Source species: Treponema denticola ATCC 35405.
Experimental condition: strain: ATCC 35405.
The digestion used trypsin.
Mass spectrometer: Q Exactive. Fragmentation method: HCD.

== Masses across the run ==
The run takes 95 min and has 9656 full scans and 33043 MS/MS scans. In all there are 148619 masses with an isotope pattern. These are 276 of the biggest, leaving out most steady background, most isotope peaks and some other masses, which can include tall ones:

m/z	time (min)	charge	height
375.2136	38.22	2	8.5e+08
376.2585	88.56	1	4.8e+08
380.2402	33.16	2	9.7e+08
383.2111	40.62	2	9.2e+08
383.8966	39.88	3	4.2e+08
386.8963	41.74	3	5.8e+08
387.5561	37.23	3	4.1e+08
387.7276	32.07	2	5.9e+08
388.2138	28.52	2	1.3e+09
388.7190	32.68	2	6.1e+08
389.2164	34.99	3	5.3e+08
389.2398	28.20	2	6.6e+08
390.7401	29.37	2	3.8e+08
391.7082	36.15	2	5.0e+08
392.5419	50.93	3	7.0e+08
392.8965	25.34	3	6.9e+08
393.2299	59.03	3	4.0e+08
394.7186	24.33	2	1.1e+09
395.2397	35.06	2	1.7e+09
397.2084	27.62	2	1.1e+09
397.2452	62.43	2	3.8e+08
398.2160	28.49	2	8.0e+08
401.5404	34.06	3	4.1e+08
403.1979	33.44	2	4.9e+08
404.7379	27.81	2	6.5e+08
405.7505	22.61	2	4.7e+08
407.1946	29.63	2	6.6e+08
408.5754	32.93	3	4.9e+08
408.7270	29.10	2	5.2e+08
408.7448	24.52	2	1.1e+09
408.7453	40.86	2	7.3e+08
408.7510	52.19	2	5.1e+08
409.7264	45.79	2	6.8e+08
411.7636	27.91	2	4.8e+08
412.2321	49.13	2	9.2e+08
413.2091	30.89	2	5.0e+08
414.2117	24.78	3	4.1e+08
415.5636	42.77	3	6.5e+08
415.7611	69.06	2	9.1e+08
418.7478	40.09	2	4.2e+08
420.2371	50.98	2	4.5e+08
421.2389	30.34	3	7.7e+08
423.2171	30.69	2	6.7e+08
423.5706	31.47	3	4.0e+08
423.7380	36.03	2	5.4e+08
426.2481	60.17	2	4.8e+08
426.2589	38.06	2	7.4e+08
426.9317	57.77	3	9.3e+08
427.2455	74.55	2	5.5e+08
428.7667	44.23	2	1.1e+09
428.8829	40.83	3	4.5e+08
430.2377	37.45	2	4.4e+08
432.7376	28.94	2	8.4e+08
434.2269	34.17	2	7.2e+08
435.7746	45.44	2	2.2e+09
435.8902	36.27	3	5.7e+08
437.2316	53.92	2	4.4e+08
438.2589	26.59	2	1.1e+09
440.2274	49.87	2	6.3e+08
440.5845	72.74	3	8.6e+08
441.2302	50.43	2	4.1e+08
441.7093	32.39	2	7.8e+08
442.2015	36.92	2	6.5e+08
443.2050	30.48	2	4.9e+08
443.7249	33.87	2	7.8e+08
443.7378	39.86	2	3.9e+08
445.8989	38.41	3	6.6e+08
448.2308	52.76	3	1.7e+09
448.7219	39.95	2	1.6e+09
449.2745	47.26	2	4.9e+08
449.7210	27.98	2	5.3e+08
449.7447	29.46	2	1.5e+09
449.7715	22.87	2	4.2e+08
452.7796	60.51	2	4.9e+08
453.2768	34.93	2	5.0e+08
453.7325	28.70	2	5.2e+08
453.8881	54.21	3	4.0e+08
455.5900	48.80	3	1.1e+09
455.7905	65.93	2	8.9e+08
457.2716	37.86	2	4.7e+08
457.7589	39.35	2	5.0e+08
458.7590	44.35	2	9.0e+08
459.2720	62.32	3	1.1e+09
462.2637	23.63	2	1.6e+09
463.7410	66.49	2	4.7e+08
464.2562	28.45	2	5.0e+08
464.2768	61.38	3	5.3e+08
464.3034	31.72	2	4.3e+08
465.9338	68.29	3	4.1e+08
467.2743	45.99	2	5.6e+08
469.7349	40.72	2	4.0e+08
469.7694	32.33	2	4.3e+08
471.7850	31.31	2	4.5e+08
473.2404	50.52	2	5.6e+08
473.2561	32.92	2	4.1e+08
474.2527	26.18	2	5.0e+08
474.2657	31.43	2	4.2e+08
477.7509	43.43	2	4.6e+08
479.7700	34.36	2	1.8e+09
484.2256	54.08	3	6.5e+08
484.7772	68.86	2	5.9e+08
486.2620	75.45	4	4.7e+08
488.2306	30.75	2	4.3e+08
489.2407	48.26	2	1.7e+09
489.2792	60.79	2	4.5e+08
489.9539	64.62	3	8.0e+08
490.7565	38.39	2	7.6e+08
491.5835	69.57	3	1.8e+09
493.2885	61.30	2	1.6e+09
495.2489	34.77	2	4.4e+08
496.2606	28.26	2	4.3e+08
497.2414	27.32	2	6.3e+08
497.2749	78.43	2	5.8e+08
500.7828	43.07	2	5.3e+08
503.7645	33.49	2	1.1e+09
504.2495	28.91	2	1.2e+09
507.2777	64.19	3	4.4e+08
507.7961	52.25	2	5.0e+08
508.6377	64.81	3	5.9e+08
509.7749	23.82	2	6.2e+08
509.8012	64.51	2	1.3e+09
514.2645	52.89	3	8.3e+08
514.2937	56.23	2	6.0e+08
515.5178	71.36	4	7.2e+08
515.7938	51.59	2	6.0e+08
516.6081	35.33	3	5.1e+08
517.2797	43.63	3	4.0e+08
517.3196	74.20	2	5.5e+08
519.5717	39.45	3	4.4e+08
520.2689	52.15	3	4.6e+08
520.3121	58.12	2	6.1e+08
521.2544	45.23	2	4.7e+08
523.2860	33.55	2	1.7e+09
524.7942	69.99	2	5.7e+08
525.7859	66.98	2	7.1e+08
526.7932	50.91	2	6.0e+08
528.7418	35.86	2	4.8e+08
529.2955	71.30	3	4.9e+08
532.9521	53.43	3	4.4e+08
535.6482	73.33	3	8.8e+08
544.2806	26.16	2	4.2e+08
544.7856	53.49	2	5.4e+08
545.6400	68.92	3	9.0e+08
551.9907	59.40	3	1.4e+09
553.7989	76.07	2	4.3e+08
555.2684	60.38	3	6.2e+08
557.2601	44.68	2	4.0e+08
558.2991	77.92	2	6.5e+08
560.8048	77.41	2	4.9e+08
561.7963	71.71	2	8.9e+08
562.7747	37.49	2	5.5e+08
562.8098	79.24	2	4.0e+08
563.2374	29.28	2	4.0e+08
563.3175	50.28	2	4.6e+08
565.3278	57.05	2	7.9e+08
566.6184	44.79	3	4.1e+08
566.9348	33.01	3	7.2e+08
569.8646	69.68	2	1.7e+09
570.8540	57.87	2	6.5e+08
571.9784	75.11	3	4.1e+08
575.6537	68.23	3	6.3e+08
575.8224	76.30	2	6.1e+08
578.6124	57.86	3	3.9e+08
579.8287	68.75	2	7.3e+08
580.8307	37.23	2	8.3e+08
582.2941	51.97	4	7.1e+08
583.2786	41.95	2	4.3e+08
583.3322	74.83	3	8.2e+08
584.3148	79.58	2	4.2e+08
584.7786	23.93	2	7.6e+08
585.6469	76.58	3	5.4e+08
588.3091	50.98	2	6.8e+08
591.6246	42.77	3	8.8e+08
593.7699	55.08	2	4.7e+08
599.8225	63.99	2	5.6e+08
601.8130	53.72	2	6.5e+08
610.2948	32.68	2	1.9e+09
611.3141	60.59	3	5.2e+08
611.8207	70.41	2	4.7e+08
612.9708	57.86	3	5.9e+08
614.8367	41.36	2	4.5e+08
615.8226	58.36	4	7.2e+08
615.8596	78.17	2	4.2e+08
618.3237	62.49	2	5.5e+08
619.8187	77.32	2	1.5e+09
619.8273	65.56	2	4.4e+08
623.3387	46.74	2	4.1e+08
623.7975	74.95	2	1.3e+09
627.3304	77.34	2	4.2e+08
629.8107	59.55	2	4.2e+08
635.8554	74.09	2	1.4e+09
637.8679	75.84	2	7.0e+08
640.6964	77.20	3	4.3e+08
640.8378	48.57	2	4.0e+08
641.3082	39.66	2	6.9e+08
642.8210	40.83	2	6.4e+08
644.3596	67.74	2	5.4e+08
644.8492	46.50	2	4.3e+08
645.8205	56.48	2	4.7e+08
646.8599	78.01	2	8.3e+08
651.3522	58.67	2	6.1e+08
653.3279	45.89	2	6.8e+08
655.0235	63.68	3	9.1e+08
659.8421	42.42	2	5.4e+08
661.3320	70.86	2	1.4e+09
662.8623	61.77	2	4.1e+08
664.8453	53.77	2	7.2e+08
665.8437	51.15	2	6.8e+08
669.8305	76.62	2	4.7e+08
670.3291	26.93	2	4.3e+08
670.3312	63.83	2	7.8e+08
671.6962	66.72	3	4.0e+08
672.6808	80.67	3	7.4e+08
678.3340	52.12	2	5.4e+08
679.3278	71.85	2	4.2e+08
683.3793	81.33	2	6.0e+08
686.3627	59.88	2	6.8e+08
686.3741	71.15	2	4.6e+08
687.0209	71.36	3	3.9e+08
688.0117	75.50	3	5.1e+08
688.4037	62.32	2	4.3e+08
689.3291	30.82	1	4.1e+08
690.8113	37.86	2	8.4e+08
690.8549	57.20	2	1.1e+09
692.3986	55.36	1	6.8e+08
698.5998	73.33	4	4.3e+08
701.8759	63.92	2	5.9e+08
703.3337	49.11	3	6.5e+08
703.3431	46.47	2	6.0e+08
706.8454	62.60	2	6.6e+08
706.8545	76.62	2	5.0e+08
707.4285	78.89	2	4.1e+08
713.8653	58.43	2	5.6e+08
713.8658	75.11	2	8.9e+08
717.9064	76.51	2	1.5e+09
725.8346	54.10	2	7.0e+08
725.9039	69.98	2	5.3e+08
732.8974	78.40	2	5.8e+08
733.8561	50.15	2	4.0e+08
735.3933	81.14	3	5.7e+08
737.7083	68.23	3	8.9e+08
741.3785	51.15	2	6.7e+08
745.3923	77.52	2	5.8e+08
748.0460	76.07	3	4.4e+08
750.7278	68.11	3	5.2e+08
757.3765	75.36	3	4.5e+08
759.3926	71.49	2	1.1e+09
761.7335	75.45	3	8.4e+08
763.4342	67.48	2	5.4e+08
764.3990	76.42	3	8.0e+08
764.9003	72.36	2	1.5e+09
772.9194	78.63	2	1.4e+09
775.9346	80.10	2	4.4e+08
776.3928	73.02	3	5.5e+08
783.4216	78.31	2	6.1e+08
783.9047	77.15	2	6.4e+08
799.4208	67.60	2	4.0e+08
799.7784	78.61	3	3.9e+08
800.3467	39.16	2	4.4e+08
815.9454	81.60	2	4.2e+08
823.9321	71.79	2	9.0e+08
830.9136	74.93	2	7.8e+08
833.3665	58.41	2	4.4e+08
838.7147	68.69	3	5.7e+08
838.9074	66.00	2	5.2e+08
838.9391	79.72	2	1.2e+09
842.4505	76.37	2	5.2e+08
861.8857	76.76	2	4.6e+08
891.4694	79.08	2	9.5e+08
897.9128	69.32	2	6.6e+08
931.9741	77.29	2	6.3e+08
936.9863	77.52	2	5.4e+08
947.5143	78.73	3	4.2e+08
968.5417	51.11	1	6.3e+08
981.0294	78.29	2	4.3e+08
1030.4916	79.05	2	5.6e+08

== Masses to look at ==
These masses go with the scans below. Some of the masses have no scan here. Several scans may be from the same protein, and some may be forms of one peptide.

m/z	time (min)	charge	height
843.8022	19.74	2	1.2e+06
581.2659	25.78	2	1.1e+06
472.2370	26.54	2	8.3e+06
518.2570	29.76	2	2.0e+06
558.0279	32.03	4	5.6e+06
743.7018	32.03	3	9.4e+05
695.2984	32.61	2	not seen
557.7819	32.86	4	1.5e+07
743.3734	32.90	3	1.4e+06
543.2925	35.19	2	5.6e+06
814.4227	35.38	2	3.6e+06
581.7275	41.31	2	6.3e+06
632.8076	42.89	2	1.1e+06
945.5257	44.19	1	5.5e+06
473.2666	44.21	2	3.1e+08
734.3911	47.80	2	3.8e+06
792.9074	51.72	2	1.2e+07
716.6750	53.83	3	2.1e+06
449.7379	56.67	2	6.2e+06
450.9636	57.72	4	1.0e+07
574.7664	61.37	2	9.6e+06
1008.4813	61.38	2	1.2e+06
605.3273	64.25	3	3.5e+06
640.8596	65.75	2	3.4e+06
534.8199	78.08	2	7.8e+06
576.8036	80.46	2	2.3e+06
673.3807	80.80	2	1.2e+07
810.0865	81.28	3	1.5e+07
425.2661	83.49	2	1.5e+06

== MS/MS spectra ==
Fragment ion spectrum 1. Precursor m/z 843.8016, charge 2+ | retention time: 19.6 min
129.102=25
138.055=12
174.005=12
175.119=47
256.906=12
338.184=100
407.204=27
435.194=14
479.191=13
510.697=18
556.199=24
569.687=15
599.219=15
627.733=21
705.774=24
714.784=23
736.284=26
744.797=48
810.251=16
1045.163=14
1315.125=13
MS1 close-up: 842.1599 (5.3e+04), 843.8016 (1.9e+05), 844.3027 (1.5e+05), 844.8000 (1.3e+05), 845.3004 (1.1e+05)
Peptide matches: unassigned

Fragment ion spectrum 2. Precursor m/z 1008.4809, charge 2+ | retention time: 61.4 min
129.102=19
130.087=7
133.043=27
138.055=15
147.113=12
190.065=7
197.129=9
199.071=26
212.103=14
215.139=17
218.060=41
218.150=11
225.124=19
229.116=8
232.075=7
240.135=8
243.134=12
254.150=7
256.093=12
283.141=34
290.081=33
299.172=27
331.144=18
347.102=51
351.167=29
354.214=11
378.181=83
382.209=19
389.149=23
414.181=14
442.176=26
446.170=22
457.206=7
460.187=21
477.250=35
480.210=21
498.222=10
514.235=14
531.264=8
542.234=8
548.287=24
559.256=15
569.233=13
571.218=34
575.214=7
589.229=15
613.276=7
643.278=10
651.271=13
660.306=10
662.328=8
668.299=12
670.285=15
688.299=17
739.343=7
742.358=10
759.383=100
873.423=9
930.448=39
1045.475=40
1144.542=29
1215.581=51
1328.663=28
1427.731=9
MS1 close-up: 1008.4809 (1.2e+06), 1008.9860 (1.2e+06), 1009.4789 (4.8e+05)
Peptide matches:
1) ELGC[+57.0215]EVIAVDGNPNAVC[+57.0215]AK: confident, 99%
Protein: CarB family protein (TDE_2209, Q73KK9)
Fragment matches:
y7	759.383
y3	378.181
y12	1215.581
internal GC[+57.0215]E	347.102
internal GC[+57.0215]	218.060
y10	1045.475
y9	930.448
y4	477.250
internal PNA	283.141
b5-H2O	571.218
internal C[+57.0215]E	290.081
y11	1144.542
y13	1328.663
C(cam) immonium	133.043
b4-H2O	442.176
y5	548.287
internal C[+57.0215]EV	389.149
internal GC[+57.0215]EV	446.170
b4	460.187
internal PNAV	382.209
b2-H2O	225.124
y1-H2O	129.102
internal LGC[+57.0215]	331.144
a2	215.139
b6	688.299
b6-H2O	670.285
b5	589.229
y10-H2O²⁺	514.235
internal NP	212.103
y1	147.113
b2	243.134
y2	218.150
a6	660.306
y7-NH3	742.358
y8	873.423
y14	1427.731
y6	662.328
y5-NH3	531.264
internal EV	229.116
internal C[+57.0215]A	232.075
y1-NH3	130.087
internal PNAVC[+57.0215]A	613.276
internal GC[+57.0215]-CO	190.065

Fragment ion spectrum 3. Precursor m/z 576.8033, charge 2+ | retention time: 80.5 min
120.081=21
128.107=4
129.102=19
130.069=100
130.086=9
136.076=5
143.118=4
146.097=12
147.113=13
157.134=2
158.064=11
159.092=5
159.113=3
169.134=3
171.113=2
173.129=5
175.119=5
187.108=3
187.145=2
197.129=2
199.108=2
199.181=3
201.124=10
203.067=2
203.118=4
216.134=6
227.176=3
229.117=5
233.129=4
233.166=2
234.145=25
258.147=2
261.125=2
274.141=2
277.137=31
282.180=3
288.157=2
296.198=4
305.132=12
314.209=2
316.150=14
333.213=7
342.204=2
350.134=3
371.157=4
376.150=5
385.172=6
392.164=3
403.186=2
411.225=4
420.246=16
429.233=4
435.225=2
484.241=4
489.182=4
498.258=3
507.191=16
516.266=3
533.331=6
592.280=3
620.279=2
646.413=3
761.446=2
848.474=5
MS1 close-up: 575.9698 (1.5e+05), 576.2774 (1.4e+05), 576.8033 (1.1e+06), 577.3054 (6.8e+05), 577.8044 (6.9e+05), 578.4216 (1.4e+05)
Peptide matches: unassigned

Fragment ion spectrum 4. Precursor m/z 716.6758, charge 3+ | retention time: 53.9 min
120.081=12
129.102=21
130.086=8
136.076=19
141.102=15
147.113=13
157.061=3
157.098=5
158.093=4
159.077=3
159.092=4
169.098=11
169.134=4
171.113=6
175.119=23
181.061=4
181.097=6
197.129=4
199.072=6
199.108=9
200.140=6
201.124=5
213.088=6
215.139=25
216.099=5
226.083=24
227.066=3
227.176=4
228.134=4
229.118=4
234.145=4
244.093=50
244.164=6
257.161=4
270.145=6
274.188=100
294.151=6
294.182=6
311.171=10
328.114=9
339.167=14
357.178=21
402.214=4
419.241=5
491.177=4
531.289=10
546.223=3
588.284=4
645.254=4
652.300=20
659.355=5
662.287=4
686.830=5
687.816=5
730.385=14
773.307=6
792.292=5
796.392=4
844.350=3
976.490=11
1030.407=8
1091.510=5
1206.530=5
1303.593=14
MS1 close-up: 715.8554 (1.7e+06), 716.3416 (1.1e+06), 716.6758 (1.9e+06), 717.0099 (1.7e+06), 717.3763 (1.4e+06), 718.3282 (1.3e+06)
Peptide matches: unknown

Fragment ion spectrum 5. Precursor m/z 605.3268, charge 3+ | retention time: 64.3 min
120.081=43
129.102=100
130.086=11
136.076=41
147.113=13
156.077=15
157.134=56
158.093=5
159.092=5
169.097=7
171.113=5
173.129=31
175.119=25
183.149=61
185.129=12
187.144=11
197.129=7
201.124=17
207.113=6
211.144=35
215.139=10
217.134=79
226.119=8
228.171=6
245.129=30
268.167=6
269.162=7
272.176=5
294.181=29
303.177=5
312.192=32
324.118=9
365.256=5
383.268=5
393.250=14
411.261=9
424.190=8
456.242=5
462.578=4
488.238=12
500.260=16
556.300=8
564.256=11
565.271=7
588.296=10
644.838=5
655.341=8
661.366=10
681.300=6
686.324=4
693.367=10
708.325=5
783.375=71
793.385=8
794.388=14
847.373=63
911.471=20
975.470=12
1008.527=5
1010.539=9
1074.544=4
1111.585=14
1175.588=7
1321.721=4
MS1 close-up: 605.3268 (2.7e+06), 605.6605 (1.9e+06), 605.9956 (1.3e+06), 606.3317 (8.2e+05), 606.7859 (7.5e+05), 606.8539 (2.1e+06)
Peptide matches:
1) AIPFPITVKPADNM[+15.9949]GAR: confident, 99%
Protein: CarB family protein (TDE_2209, Q73KK9)
Fragment matches:
y8-CH4SO	783.375
y8	847.373
a2	157.134
F immonium	120.081
internal PIT	312.192
internal PIT-H2O	294.181
y1	175.119
y9-CH4SO	911.471
y5-CH4SO	500.260
y11-CH4SO	1111.585
y9	975.470
b2	185.129
y9²⁺	488.238
y5	564.256
y11²⁺	588.296
y13²⁺	693.367
y13-CH4SO²⁺	661.366
y10-CH4SO	1010.539
internal PITV	411.261
y11-CH4SO²⁺	556.300
y8²⁺	424.190
y11	1175.588
y9-CH4SO²⁺	456.242
y12²⁺	644.838
y3	303.177
y1-NH3	158.093
y10	1074.544
y7-CH4SO	686.324
y13-CH4SO	1321.721

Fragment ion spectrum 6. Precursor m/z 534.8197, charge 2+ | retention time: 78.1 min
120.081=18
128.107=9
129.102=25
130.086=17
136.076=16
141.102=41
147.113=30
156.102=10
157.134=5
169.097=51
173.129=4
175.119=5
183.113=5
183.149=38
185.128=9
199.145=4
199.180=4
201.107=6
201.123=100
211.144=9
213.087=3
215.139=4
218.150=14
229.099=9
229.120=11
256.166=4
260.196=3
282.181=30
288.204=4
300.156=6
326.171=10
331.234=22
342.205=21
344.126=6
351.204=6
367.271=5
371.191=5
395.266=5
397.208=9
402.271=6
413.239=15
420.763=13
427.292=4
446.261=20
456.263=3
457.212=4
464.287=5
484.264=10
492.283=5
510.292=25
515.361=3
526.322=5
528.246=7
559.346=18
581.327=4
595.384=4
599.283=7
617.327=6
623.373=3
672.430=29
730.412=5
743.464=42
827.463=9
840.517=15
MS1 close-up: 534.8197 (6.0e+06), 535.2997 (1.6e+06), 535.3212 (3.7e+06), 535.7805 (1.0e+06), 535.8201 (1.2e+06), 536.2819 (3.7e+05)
Peptide matches:
1) DIPALIDLAK: confident, 99%
Protein: CarB family protein (TDE_2209, Q73KK9)
Fragment matches:
a2	201.123
internal PA	169.097
y7	743.464
internal PA-CO	141.102
internal IP-CO	183.149
y1	147.113
internal IPA	282.181
y6	672.430
y1-H2O	129.102
b5	510.292
y3	331.234
internal LID	342.205
y4	446.261
y5	559.346
y1-NH3	130.086
internal ALID	413.239
y8	840.517
y2	218.150
y8²⁺	420.763
b2	229.120
b3	326.171
internal IP	211.144
b4	397.208
internal AL	185.128
internal DLA	300.156
b5-H2O	492.283
internal AL-CO	157.134
internal IPAL	395.266
a6	595.384
b6	623.373

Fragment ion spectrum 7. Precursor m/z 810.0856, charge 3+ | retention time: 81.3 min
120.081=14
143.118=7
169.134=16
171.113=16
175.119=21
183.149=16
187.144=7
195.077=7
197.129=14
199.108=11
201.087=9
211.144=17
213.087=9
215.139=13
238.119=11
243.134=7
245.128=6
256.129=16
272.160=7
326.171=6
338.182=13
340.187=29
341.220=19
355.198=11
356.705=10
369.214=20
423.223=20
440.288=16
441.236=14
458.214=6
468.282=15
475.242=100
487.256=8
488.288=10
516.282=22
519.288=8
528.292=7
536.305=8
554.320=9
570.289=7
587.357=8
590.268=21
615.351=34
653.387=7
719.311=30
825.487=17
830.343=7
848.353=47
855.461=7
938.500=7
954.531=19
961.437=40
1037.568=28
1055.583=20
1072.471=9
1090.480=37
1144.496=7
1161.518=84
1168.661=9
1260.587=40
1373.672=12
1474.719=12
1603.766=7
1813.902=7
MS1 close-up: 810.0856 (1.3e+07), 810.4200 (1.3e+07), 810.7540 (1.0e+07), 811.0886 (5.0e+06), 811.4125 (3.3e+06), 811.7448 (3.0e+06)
Peptide matches:
1) VPTGIFPLETLVAEIEEDHYR: fairly confident, 95%
Protein: DUF4241 domain-containing protein (TDE_0523, Q73QC0)
Fragment matches:
y3	475.242
y9	1161.518
y6	848.353
y7	961.437
y10	1260.587
y8	1090.480
b6	615.351
y5	719.311
internal PLE	340.187
b10-H2O	1037.568
internal PTGIF	516.282
y1	175.119
y4	590.268
internal PTGI	369.214
b10	1055.583
b9	954.531
internal PL	211.144
b8	825.487
internal PL-CO	183.149
internal PTG	256.129
a2	169.134
internal GI	171.113
a5	440.288
b5	468.282
b2	197.129
F immonium	120.081
internal PLET	441.236
y2	338.182
internal TL	215.139
y12	1474.719
y11	1373.672
b4	355.198
internal PTG-H2O	238.119
internal PT	199.108
b11	1168.661
internal PLETL	554.320
internal AE	201.087
y8-H2O	1072.471
internal FPLE	487.256
a6	587.357
internal GI-CO	143.118
y6-H2O	830.343
internal TL-CO	187.144
y15	1813.902
y13	1603.766
internal PLETLV	653.387
internal TGI	272.160
internal LE	243.134
y9-NH3	1144.496
y3-NH3	458.214
internal FP	245.128

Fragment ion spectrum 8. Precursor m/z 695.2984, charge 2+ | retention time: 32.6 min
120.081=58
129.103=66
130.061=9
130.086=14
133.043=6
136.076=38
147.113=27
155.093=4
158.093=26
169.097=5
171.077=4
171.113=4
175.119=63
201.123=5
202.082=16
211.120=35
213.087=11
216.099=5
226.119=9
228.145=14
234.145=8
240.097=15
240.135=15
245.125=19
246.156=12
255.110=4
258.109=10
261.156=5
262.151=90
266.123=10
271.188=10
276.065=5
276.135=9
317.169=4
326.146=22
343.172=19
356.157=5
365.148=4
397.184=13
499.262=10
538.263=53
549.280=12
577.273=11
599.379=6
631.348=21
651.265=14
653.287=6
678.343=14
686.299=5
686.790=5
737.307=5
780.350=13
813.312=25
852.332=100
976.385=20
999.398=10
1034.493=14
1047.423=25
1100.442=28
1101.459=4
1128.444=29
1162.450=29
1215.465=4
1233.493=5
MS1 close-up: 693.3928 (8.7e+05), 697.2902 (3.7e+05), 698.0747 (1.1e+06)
Peptide matches:
1) ARDAYC[+57.0215]DFESR: confident, 99%
Protein: DUF4241 domain-containing protein (TDE_0523, Q73QC0)
Fragment matches:
b7	852.332
y2	262.151
y1	175.119
F immonium	120.081
y4	538.263
Y immonium	136.076
b2-NH3	211.120
y9	1162.450
b9	1128.444
a9	1100.442
y1-NH3	158.093
y8	1047.423
y6	813.312
b3-NH3	326.146
y7	976.385
y2-NH3	245.125
b3	343.172
y10-NH3²⁺	651.265
b2	228.145
b4-NH3	397.184
a5	549.280
b5	577.273
b8	999.398
y5	653.287
C(cam) immonium	133.043
parent-NH3²⁺	686.790
internal C[+57.0215]D	276.065
parent-H2O²⁺	686.299
b6	737.307
b10	1215.465

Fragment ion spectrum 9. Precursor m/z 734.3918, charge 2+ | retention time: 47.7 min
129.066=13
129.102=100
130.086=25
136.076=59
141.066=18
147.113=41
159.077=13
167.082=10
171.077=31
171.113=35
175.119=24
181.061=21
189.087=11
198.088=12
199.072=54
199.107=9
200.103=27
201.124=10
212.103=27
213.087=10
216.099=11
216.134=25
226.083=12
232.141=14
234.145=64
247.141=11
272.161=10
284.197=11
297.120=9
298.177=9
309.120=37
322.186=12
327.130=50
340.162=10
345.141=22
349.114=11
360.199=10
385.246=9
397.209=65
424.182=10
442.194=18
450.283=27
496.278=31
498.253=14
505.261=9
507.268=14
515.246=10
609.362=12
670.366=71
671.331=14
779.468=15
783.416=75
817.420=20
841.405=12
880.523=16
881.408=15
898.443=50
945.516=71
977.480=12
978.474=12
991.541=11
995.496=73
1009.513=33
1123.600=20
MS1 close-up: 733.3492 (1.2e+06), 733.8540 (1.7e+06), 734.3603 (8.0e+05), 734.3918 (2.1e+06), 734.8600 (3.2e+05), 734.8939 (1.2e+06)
Peptide matches: no peptide assigned

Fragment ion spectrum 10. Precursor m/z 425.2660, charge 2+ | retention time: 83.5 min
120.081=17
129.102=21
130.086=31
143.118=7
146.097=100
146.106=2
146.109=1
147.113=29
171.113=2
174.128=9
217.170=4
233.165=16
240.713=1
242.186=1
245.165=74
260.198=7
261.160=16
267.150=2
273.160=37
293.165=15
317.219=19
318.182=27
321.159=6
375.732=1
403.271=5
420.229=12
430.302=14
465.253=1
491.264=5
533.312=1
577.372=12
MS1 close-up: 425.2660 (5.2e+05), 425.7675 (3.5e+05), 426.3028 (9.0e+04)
Peptide matches:
1) [+26.0157]-VFFLGIK: fairly confident, 85%
Protein: CarB family protein (TDE_2209, Q73KK9)
Fragment matches:
a2	245.165
b2	273.160
y1-NH3	130.086
y1	147.113
internal FLG	318.182
y1-H2O	129.102
y3	317.219
F immonium	120.081
internal FL	261.160
internal FL-CO	233.165
y4	430.302
b3	420.229
y5	577.372
internal LG-CO	143.118
y2	260.198
internal LG	171.113
y2-H2O	242.186
b4	533.312
internal FFLG	465.253

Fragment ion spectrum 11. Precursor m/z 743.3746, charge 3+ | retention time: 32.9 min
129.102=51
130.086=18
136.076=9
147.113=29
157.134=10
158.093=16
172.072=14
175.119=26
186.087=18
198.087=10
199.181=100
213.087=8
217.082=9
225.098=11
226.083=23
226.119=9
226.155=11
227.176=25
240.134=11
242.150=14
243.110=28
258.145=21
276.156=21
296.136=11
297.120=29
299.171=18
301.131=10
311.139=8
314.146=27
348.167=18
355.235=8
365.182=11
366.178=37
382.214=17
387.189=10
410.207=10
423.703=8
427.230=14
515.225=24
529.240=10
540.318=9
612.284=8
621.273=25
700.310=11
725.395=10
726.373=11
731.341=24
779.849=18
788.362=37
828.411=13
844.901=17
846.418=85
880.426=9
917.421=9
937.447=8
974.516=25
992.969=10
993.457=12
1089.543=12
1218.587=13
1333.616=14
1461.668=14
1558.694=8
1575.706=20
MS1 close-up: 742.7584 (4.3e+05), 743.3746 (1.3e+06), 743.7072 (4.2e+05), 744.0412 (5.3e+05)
Peptide matches:
1) LIQNAINGADEDKPKSEEEK: confident, 99%
Protein: Lipoprotein (TDE_0731, Q73PR5)
Fragment matches:
a2	199.181
y7	846.418
y1-H2O	129.102
y14²⁺	788.362
y1	147.113
internal QN	243.110
internal QNA	314.146
y5	621.273
y8	974.516
b2	227.176
y13²⁺	731.341
y2	276.156
y2-H2O	258.145
y14	1575.706
y14-NH3²⁺	779.849
internal NA	186.087
y1-NH3	130.086
internal NAI	299.171
y15²⁺	844.901
internal NA-CO	158.093
internal NG	172.072
internal IQ	242.150
y11	1333.616
internal IQNA	427.230
y13	1461.668
y7-H2O	828.411
y10	1218.587
y9	1089.543
internal KP	226.155
y3-H2O	387.189
y18-NH3²⁺	992.969
b5	540.318
internal SE	217.082
y16²⁺	880.426
b3	355.235
y14-NH3	1558.694
y17²⁺	937.447
y5²⁺	311.139

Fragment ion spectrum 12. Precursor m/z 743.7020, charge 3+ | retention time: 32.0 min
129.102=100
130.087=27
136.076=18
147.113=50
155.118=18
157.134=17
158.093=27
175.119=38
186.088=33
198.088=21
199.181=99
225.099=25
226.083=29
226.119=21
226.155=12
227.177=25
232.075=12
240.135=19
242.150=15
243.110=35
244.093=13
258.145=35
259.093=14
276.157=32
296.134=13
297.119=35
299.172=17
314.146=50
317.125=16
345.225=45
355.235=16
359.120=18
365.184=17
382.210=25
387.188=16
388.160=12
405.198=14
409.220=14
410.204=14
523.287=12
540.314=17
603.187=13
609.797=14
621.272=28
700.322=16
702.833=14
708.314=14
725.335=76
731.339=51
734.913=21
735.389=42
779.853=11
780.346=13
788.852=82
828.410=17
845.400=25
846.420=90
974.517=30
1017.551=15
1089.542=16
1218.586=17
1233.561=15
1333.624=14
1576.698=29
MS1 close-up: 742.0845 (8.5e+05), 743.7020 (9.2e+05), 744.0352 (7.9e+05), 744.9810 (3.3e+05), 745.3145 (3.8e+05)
Relative to scan 11, the neutral mass is about 0.98 Da heavier. Recurring here: scan 11's y2, y5, y7, y8, y9, y10, y11 and y13²⁺. Shifted by that mass, divided by the ion's charge: that scan's y14 to 1576.698, y14²⁺ to 788.852, y15²⁺ to 845.400.
Peptide matches:
1) LIQNAIN[+0.9840]GADEDKPKSEEEK: confident, 99%
Protein: Lipoprotein (TDE_0731, Q73PR5)
Fragment matches:
y1-H2O	129.102
a2	199.181
y7	846.420
y14²⁺	788.852
y13²⁺	731.339
y1	147.113
internal QNA	314.146
y2-H2O	258.145
internal QN	243.110
internal NA	186.088
y2	276.157
y8	974.517
y14	1576.698
y5	621.272
y1-NH3	130.087
internal NA-CO	158.093
y15²⁺	845.400
b2	227.177
internal N[+0.9840]GAD	359.120
internal NAI	299.172
b5	540.314
y7-H2O	828.410
y10	1218.586
y3-H2O	387.188
y9	1089.542
b3	355.235
internal IQ	242.150
y12²⁺	702.833
y3	405.198
y11	1333.624
y10²⁺	609.797
internal EE	259.093
y14-NH3²⁺	780.346
internal N[+0.9840]GA	244.093
b5-NH3	523.287
internal KP	226.155
y14-H2O²⁺	779.853

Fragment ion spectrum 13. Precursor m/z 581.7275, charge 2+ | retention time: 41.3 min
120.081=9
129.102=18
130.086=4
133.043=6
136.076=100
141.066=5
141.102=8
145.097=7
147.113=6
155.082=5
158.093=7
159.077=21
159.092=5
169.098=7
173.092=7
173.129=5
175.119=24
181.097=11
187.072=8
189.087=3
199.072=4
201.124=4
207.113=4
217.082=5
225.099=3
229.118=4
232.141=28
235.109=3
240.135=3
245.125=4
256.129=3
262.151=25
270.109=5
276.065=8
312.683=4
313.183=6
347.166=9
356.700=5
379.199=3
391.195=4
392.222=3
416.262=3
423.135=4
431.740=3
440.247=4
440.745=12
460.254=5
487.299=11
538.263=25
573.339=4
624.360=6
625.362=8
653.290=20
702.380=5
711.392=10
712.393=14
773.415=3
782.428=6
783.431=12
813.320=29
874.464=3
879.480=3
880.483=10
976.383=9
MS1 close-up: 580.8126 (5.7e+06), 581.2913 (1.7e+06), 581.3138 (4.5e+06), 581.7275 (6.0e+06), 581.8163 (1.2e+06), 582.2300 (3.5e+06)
Compared with scan 8, the neutral mass is about 227.14 Da lighter. Recurring here: that scan's y1, y2, y4, y5, y6 and y7.
Peptide matches:
1) DAYC[+57.0215]DFESR: confident, 99%
Protein: DUF4241 domain-containing protein (TDE_0523, Q73QC0)
Fragment matches:
Y immonium	136.076
y6	813.320
y4	538.263
y2	262.151
y1	175.119
a2	159.077
y5	653.290
F immonium	120.081
y7	976.383
internal C[+57.0215]D	276.065
b2	187.072
y1-NH3	158.093
C(cam) immonium	133.043
internal ES	217.082
y3	391.195
y2-NH3	245.125
internal AY-CO	207.113
internal C[+57.0215]DF	423.135
internal ES-H2O	199.072
internal AY	235.109
internal ES-CO	189.087

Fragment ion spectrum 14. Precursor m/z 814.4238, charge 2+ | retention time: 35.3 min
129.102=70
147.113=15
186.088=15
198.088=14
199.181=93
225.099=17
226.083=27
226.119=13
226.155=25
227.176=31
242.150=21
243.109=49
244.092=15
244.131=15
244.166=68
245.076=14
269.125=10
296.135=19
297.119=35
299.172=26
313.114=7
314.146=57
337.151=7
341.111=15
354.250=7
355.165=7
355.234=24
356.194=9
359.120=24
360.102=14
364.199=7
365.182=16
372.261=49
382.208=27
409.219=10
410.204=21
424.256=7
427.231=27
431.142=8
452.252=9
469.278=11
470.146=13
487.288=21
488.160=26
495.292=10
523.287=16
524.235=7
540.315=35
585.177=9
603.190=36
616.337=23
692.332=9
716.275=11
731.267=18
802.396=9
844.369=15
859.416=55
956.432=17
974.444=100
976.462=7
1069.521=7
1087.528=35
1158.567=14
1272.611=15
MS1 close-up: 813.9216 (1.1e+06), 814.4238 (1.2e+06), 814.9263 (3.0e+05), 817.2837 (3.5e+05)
Peptide matches:
1) LIQNAIN[+0.9840]GADEDKPK at M+1: fairly confident, 90%
Protein: Lipoprotein (TDE_0731, Q73PR5)
Fragment matches:
y9	974.444
a2	199.181
y1-H2O	129.102
y2	244.166
internal QNA	314.146
y8	859.416
y3	372.261
internal QN	243.109
y10	1087.528
b5	540.315
b2	227.176
internal IQNA	427.231
internal NAI	299.172
y2-H2O	226.155
internal N[+0.9840]GAD	359.120
b3	355.234
y5	616.337
y4	487.288
internal IQ	242.150
y9-H2O	956.432
b5-NH3	523.287
y12	1272.611
internal NA	186.088
internal DK	244.131
internal N[+0.9840]GA	244.092
y1	147.113
internal DED	360.102
y11	1158.567
internal DE	245.076
b4	469.278
internal IQN	356.194
y7	802.396
b4-NH3	452.252
internal ADED	431.142
y3-H2O	354.250
y10-H2O	1069.521

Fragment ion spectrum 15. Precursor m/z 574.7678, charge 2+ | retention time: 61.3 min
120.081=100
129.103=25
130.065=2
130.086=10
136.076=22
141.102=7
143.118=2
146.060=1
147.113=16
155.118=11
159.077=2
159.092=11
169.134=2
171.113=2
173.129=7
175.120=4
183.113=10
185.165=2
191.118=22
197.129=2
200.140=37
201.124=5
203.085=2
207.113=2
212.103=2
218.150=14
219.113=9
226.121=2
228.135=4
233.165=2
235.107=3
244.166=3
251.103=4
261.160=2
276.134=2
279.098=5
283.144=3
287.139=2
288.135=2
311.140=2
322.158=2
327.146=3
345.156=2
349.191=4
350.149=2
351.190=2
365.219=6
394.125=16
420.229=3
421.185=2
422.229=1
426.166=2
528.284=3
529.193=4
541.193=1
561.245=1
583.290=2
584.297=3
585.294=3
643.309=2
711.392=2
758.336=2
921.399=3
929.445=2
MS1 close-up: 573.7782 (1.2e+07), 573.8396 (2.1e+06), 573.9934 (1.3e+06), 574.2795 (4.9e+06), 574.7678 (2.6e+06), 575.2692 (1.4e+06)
Peptide matches:
1) NIYDDYFAK: confident, 99%
Protein: DUF4241 domain-containing protein (TDE_0523, Q73QC0)
Fragment matches:
F immonium	120.081
a2	200.140
y1-H2O	129.103
internal FA-CO	191.118
Y immonium	136.076
internal YDD	394.125
y1	147.113
y2	218.150
y1-NH3	130.086
internal FA	219.113
y3	365.219
y2-NH3	201.124
internal YD	279.098
b2	228.135
internal YD-CO	251.103
y4	528.284
y7	921.399
internal YF-CO	283.144
y5	643.309
y6	758.336
internal YF	311.140
y5²⁺	322.158
internal DYF	426.166
internal DDYF	541.193

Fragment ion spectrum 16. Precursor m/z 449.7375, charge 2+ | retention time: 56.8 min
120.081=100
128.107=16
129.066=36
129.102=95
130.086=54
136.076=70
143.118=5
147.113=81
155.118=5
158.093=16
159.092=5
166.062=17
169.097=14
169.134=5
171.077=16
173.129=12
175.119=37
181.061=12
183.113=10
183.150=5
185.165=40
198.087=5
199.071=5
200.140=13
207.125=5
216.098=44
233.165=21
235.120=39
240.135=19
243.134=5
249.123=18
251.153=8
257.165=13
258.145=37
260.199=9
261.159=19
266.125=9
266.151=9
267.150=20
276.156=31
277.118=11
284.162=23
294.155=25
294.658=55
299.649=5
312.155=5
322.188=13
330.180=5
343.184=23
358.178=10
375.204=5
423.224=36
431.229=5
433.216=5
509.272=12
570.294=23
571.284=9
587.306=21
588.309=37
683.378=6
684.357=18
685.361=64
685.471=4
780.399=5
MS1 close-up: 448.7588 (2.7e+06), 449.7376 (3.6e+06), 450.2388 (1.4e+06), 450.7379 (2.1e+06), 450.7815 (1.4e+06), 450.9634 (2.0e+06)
Peptide matches:
1) TNLFFEK: confident, 99%
Protein: CarB family protein (TDE_2209, Q73KK9)
Fragment matches:
F immonium	120.081
y1-H2O	129.102
y1	147.113
y1-NH3	130.086
b2	216.098
y2-H2O	258.145
y3	423.224
y2	276.156
y4	570.294
y5	683.378
b2-H2O	198.087
b3-NH3	312.155
y6-NH3	780.399
b2-NH3	199.071
internal NLF	375.204

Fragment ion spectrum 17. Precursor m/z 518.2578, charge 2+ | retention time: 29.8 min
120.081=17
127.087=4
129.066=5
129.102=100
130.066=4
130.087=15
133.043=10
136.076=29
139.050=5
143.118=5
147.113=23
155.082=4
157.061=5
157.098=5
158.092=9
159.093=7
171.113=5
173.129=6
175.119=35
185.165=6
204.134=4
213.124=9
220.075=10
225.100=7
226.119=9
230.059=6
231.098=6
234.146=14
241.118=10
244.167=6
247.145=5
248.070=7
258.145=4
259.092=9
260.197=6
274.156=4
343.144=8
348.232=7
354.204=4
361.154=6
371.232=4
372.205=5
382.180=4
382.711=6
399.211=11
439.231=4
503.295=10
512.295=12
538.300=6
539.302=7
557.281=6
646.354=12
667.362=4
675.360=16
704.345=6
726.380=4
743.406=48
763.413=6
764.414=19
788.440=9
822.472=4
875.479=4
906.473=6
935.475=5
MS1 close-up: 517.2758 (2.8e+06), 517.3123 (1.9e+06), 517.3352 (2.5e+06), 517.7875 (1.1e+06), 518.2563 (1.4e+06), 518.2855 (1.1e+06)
Peptide matches:
1) C[+57.0215]SLYISHR: confident, 99%
Protein: ABC transporter, ATP-binding/permease protein, HlyB family (TDE_0315, Q73QX8)
Fragment matches:
y1	175.119
Y immonium	136.076
y5	675.360
y4	512.295
y3	399.211
a2	220.075
a1	133.043
y6	788.440
y1-NH3	158.092
b3-H2O	343.144
b2	248.070
b2-H2O	230.059
b3	361.154
y7	875.479
y3-NH3	382.180

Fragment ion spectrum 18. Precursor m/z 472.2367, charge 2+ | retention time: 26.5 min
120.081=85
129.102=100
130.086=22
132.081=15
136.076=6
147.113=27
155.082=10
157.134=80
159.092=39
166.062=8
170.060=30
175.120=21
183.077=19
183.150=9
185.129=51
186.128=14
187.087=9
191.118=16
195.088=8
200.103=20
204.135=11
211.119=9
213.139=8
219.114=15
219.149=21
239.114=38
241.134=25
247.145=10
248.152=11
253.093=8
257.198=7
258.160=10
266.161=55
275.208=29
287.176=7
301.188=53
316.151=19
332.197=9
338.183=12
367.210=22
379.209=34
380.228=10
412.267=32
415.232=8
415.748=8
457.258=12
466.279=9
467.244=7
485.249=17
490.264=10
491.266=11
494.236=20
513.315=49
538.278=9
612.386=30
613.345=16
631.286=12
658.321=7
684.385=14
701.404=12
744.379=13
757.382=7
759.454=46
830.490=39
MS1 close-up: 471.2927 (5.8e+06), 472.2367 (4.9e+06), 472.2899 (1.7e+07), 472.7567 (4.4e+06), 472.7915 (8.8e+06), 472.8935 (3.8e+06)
Peptide matches:
1) WVNENPGK: fairly confident, 90%
Protein: DUF4241 domain-containing protein (TDE_0523, Q73QC0)
Fragment matches:
y1-H2O	129.102
y3	301.188
W immonium	159.092
y1	147.113
y1-NH3	130.086
y2	204.135
a2	258.160
y4	415.232
y6	658.321
y7	757.382

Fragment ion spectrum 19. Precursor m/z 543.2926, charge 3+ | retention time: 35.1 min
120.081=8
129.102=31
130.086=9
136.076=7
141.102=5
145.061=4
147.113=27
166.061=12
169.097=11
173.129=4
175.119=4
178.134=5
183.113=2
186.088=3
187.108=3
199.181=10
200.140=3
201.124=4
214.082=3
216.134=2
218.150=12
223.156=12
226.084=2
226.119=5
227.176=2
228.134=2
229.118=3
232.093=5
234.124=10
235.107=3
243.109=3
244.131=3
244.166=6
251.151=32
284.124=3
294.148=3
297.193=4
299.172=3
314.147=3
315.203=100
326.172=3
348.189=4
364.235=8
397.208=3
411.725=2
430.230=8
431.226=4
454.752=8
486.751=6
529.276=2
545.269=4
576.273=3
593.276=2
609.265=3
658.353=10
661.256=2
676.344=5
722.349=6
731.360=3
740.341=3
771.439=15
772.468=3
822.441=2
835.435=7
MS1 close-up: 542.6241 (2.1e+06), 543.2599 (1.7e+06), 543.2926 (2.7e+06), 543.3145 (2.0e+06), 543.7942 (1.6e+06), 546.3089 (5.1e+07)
Peptide matches:
1) LIQNAINGADEDKPK at M+2: tentative, 40%
Protein: Lipoprotein (TDE_0731, Q73PR5), if the peptide is right
Fragment matches:
y1-H2O	129.102
y1	147.113
a2	199.181
y1-NH3	130.086
y2	244.166
y6	731.360
b2	227.176

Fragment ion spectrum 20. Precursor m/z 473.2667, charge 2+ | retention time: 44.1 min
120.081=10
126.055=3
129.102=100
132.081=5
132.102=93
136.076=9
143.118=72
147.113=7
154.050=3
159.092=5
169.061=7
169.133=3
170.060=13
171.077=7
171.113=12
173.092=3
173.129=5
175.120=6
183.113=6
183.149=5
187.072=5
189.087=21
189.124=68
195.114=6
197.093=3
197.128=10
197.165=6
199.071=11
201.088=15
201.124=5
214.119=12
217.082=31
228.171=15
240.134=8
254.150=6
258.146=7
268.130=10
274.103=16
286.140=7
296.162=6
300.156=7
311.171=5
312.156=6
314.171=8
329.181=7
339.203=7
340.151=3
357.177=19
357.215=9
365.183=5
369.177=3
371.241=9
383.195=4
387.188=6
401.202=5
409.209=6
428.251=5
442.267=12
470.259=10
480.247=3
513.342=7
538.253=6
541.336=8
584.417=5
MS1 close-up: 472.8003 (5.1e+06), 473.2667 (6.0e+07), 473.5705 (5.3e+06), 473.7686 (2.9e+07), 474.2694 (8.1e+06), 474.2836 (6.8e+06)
Peptide matches:
1) VKEALSEGL: confident, 99%
Protein: Lipoprotein (TDE_0731, Q73PR5)
Fragment matches:
y1	132.102
y2	189.124
internal SEG	274.103
b2	228.171
internal KEAL	442.267
y2-H2O	171.113
b3	357.215
internal EAL	314.171
b5	541.336
b3-H2O	339.203
y3-H2O	300.156
a5	513.342
internal KEA	329.181
y4-H2O	387.188
internal EAL-H2O	296.162
b4	428.251
internal EALS	401.202
internal KEA-H2O	311.171

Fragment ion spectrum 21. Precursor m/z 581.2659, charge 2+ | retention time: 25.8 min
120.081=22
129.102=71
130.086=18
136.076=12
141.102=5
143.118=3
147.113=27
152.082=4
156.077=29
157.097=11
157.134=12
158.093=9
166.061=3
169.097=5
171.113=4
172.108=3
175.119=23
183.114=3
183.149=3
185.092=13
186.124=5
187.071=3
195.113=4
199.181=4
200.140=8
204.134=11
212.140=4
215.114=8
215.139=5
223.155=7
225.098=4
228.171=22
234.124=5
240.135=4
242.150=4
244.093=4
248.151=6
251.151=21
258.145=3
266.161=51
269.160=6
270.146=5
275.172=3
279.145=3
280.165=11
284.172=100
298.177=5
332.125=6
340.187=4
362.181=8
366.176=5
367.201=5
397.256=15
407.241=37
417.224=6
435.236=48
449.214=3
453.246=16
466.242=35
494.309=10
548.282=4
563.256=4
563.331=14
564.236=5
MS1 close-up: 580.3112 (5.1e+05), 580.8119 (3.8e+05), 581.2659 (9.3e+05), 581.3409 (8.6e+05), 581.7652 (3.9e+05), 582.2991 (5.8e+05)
Peptide matches:
1) KM[+15.9949]EDFQYGK: fairly confident, 85%
Protein: ABC transporter, ATP-binding/permease protein, HlyB family (TDE_0315, Q73QX8)
Fragment matches:
y1-H2O	129.102
y1	147.113
F immonium	120.081
y1-NH3	130.086
Y immonium	136.076
y2	204.134
y3	367.201
y2-H2O	186.124
b2-CH4SO	212.140

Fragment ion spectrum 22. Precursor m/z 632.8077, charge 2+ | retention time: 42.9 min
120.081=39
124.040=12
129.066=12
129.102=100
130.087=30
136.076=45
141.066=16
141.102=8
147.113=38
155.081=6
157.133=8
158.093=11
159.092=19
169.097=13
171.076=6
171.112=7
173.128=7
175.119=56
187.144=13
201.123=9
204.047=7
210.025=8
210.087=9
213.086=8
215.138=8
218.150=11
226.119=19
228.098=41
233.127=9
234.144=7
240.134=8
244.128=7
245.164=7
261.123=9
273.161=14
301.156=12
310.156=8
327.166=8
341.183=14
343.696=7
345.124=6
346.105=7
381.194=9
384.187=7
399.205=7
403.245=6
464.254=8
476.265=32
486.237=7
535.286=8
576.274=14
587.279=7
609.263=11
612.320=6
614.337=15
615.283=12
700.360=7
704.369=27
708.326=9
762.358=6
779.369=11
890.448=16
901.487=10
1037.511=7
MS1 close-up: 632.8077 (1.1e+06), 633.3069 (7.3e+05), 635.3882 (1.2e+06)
Peptide matches: unknown

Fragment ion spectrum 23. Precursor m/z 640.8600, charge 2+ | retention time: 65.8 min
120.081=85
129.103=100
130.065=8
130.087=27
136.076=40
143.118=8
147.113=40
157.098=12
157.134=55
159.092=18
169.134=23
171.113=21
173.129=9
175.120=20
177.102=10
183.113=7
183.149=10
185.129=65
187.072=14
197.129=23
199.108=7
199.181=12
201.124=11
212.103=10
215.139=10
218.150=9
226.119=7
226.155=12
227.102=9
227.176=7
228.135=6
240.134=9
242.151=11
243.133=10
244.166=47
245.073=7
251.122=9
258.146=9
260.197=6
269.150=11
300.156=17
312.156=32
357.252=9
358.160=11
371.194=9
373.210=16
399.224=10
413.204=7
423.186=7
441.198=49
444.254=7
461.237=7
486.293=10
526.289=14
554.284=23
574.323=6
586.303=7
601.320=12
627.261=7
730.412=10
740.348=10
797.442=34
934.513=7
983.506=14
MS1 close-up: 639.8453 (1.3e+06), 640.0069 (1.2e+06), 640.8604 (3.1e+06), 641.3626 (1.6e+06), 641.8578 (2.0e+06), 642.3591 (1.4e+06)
Peptide matches:
1) IALGEPVDELPK: confident, 99%
Protein: CarB family protein (TDE_2209, Q73KK9)
Fragment matches:
y1-H2O	129.103
b2	185.129
a2	157.134
internal EPVD	441.198
y2	244.166
y1	147.113
y7	797.442
internal PVD	312.156
y1-NH3	130.087
internal PVDEL	554.284
internal LGE	300.156
y9	983.506
y5	601.320
y2-H2O	226.155
internal DEL	358.160
internal ALG	242.151
y7²⁺	399.224
y4	486.293
y3	357.252
internal ALGE	371.194

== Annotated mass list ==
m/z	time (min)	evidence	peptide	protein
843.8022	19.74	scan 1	unknown	-
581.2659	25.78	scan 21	KM[+15.9949]EDFQYGK	ABC transporter, ATP-binding/permease protein, HlyB family (Q73QX8)
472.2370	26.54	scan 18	WVNENPGK	DUF4241 domain-containing protein (Q73QC0)
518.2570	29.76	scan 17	C[+57.0215]SLYISHR	ABC transporter, ATP-binding/permease protein, HlyB family (Q73QX8)
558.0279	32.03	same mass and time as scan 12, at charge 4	LIQNAIN[+0.9840]GADEDKPKSEEEK	Lipoprotein (Q73PR5)
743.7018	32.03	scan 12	LIQNAIN[+0.9840]GADEDKPKSEEEK	Lipoprotein (Q73PR5)
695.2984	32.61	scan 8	ARDAYC[+57.0215]DFESR	DUF4241 domain-containing protein (Q73QC0)
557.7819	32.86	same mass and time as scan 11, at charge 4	LIQNAINGADEDKPKSEEEK	Lipoprotein (Q73PR5)
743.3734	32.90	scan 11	LIQNAINGADEDKPKSEEEK	Lipoprotein (Q73PR5)
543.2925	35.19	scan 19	LIQNAINGADEDKPK at M+2 (only a guess)	Lipoprotein (Q73PR5), if the peptide is right
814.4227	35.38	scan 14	LIQNAIN[+0.9840]GADEDKPK at M+1	Lipoprotein (Q73PR5)
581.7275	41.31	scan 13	DAYC[+57.0215]DFESR	DUF4241 domain-containing protein (Q73QC0)
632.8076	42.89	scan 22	unknown	-
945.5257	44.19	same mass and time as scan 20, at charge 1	VKEALSEGL	Lipoprotein (Q73PR5)
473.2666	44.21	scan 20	VKEALSEGL	Lipoprotein (Q73PR5)
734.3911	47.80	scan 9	unknown	-
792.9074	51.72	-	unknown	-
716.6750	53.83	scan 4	unknown	-
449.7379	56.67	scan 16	TNLFFEK	CarB family protein (Q73KK9)
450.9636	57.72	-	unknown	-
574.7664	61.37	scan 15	NIYDDYFAK	DUF4241 domain-containing protein (Q73QC0)
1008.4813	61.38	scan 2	ELGC[+57.0215]EVIAVDGNPNAVC[+57.0215]AK	CarB family protein (Q73KK9)
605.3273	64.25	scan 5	AIPFPITVKPADNM[+15.9949]GAR	CarB family protein (Q73KK9)
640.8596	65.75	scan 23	IALGEPVDELPK	CarB family protein (Q73KK9)
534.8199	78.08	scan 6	DIPALIDLAK	CarB family protein (Q73KK9)
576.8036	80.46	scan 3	unknown	-
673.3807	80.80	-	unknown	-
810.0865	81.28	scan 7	VPTGIFPLETLVAEIEEDHYR	DUF4241 domain-containing protein (Q73QC0)
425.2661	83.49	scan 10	[+26.0157]-VFFLGIK	CarB family protein (Q73KK9)

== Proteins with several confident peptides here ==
- Scans 2, 5, 6, 10, 16 and 23: 6 peptides of CarB family protein (TDE_2209, Q73KK9). These scans cover residues 11-29, 41-50, 130-146, 233-239, 301-312 and 412-418 of its 543 residues.
- Scans 7, 8, 13, 15 and 18: 5 peptides of DUF4241 domain-containing protein (TDE_0523, Q73QC0). These scans cover residues 33-53 and 104-131 of its 197 residues.
- Scans 11, 12, 14 and 20: 3 peptides of Lipoprotein (TDE_0731, Q73PR5). These scans cover residues 185-204 and 210-218 of its 218 residues. Scan 19 may belong here too.
- Scans 17 and 21: 2 peptides of ABC transporter, ATP-binding/permease protein, HlyB family (TDE_0315, Q73QX8). These scans cover residues 205-213 and 535-542 of its 594 residues.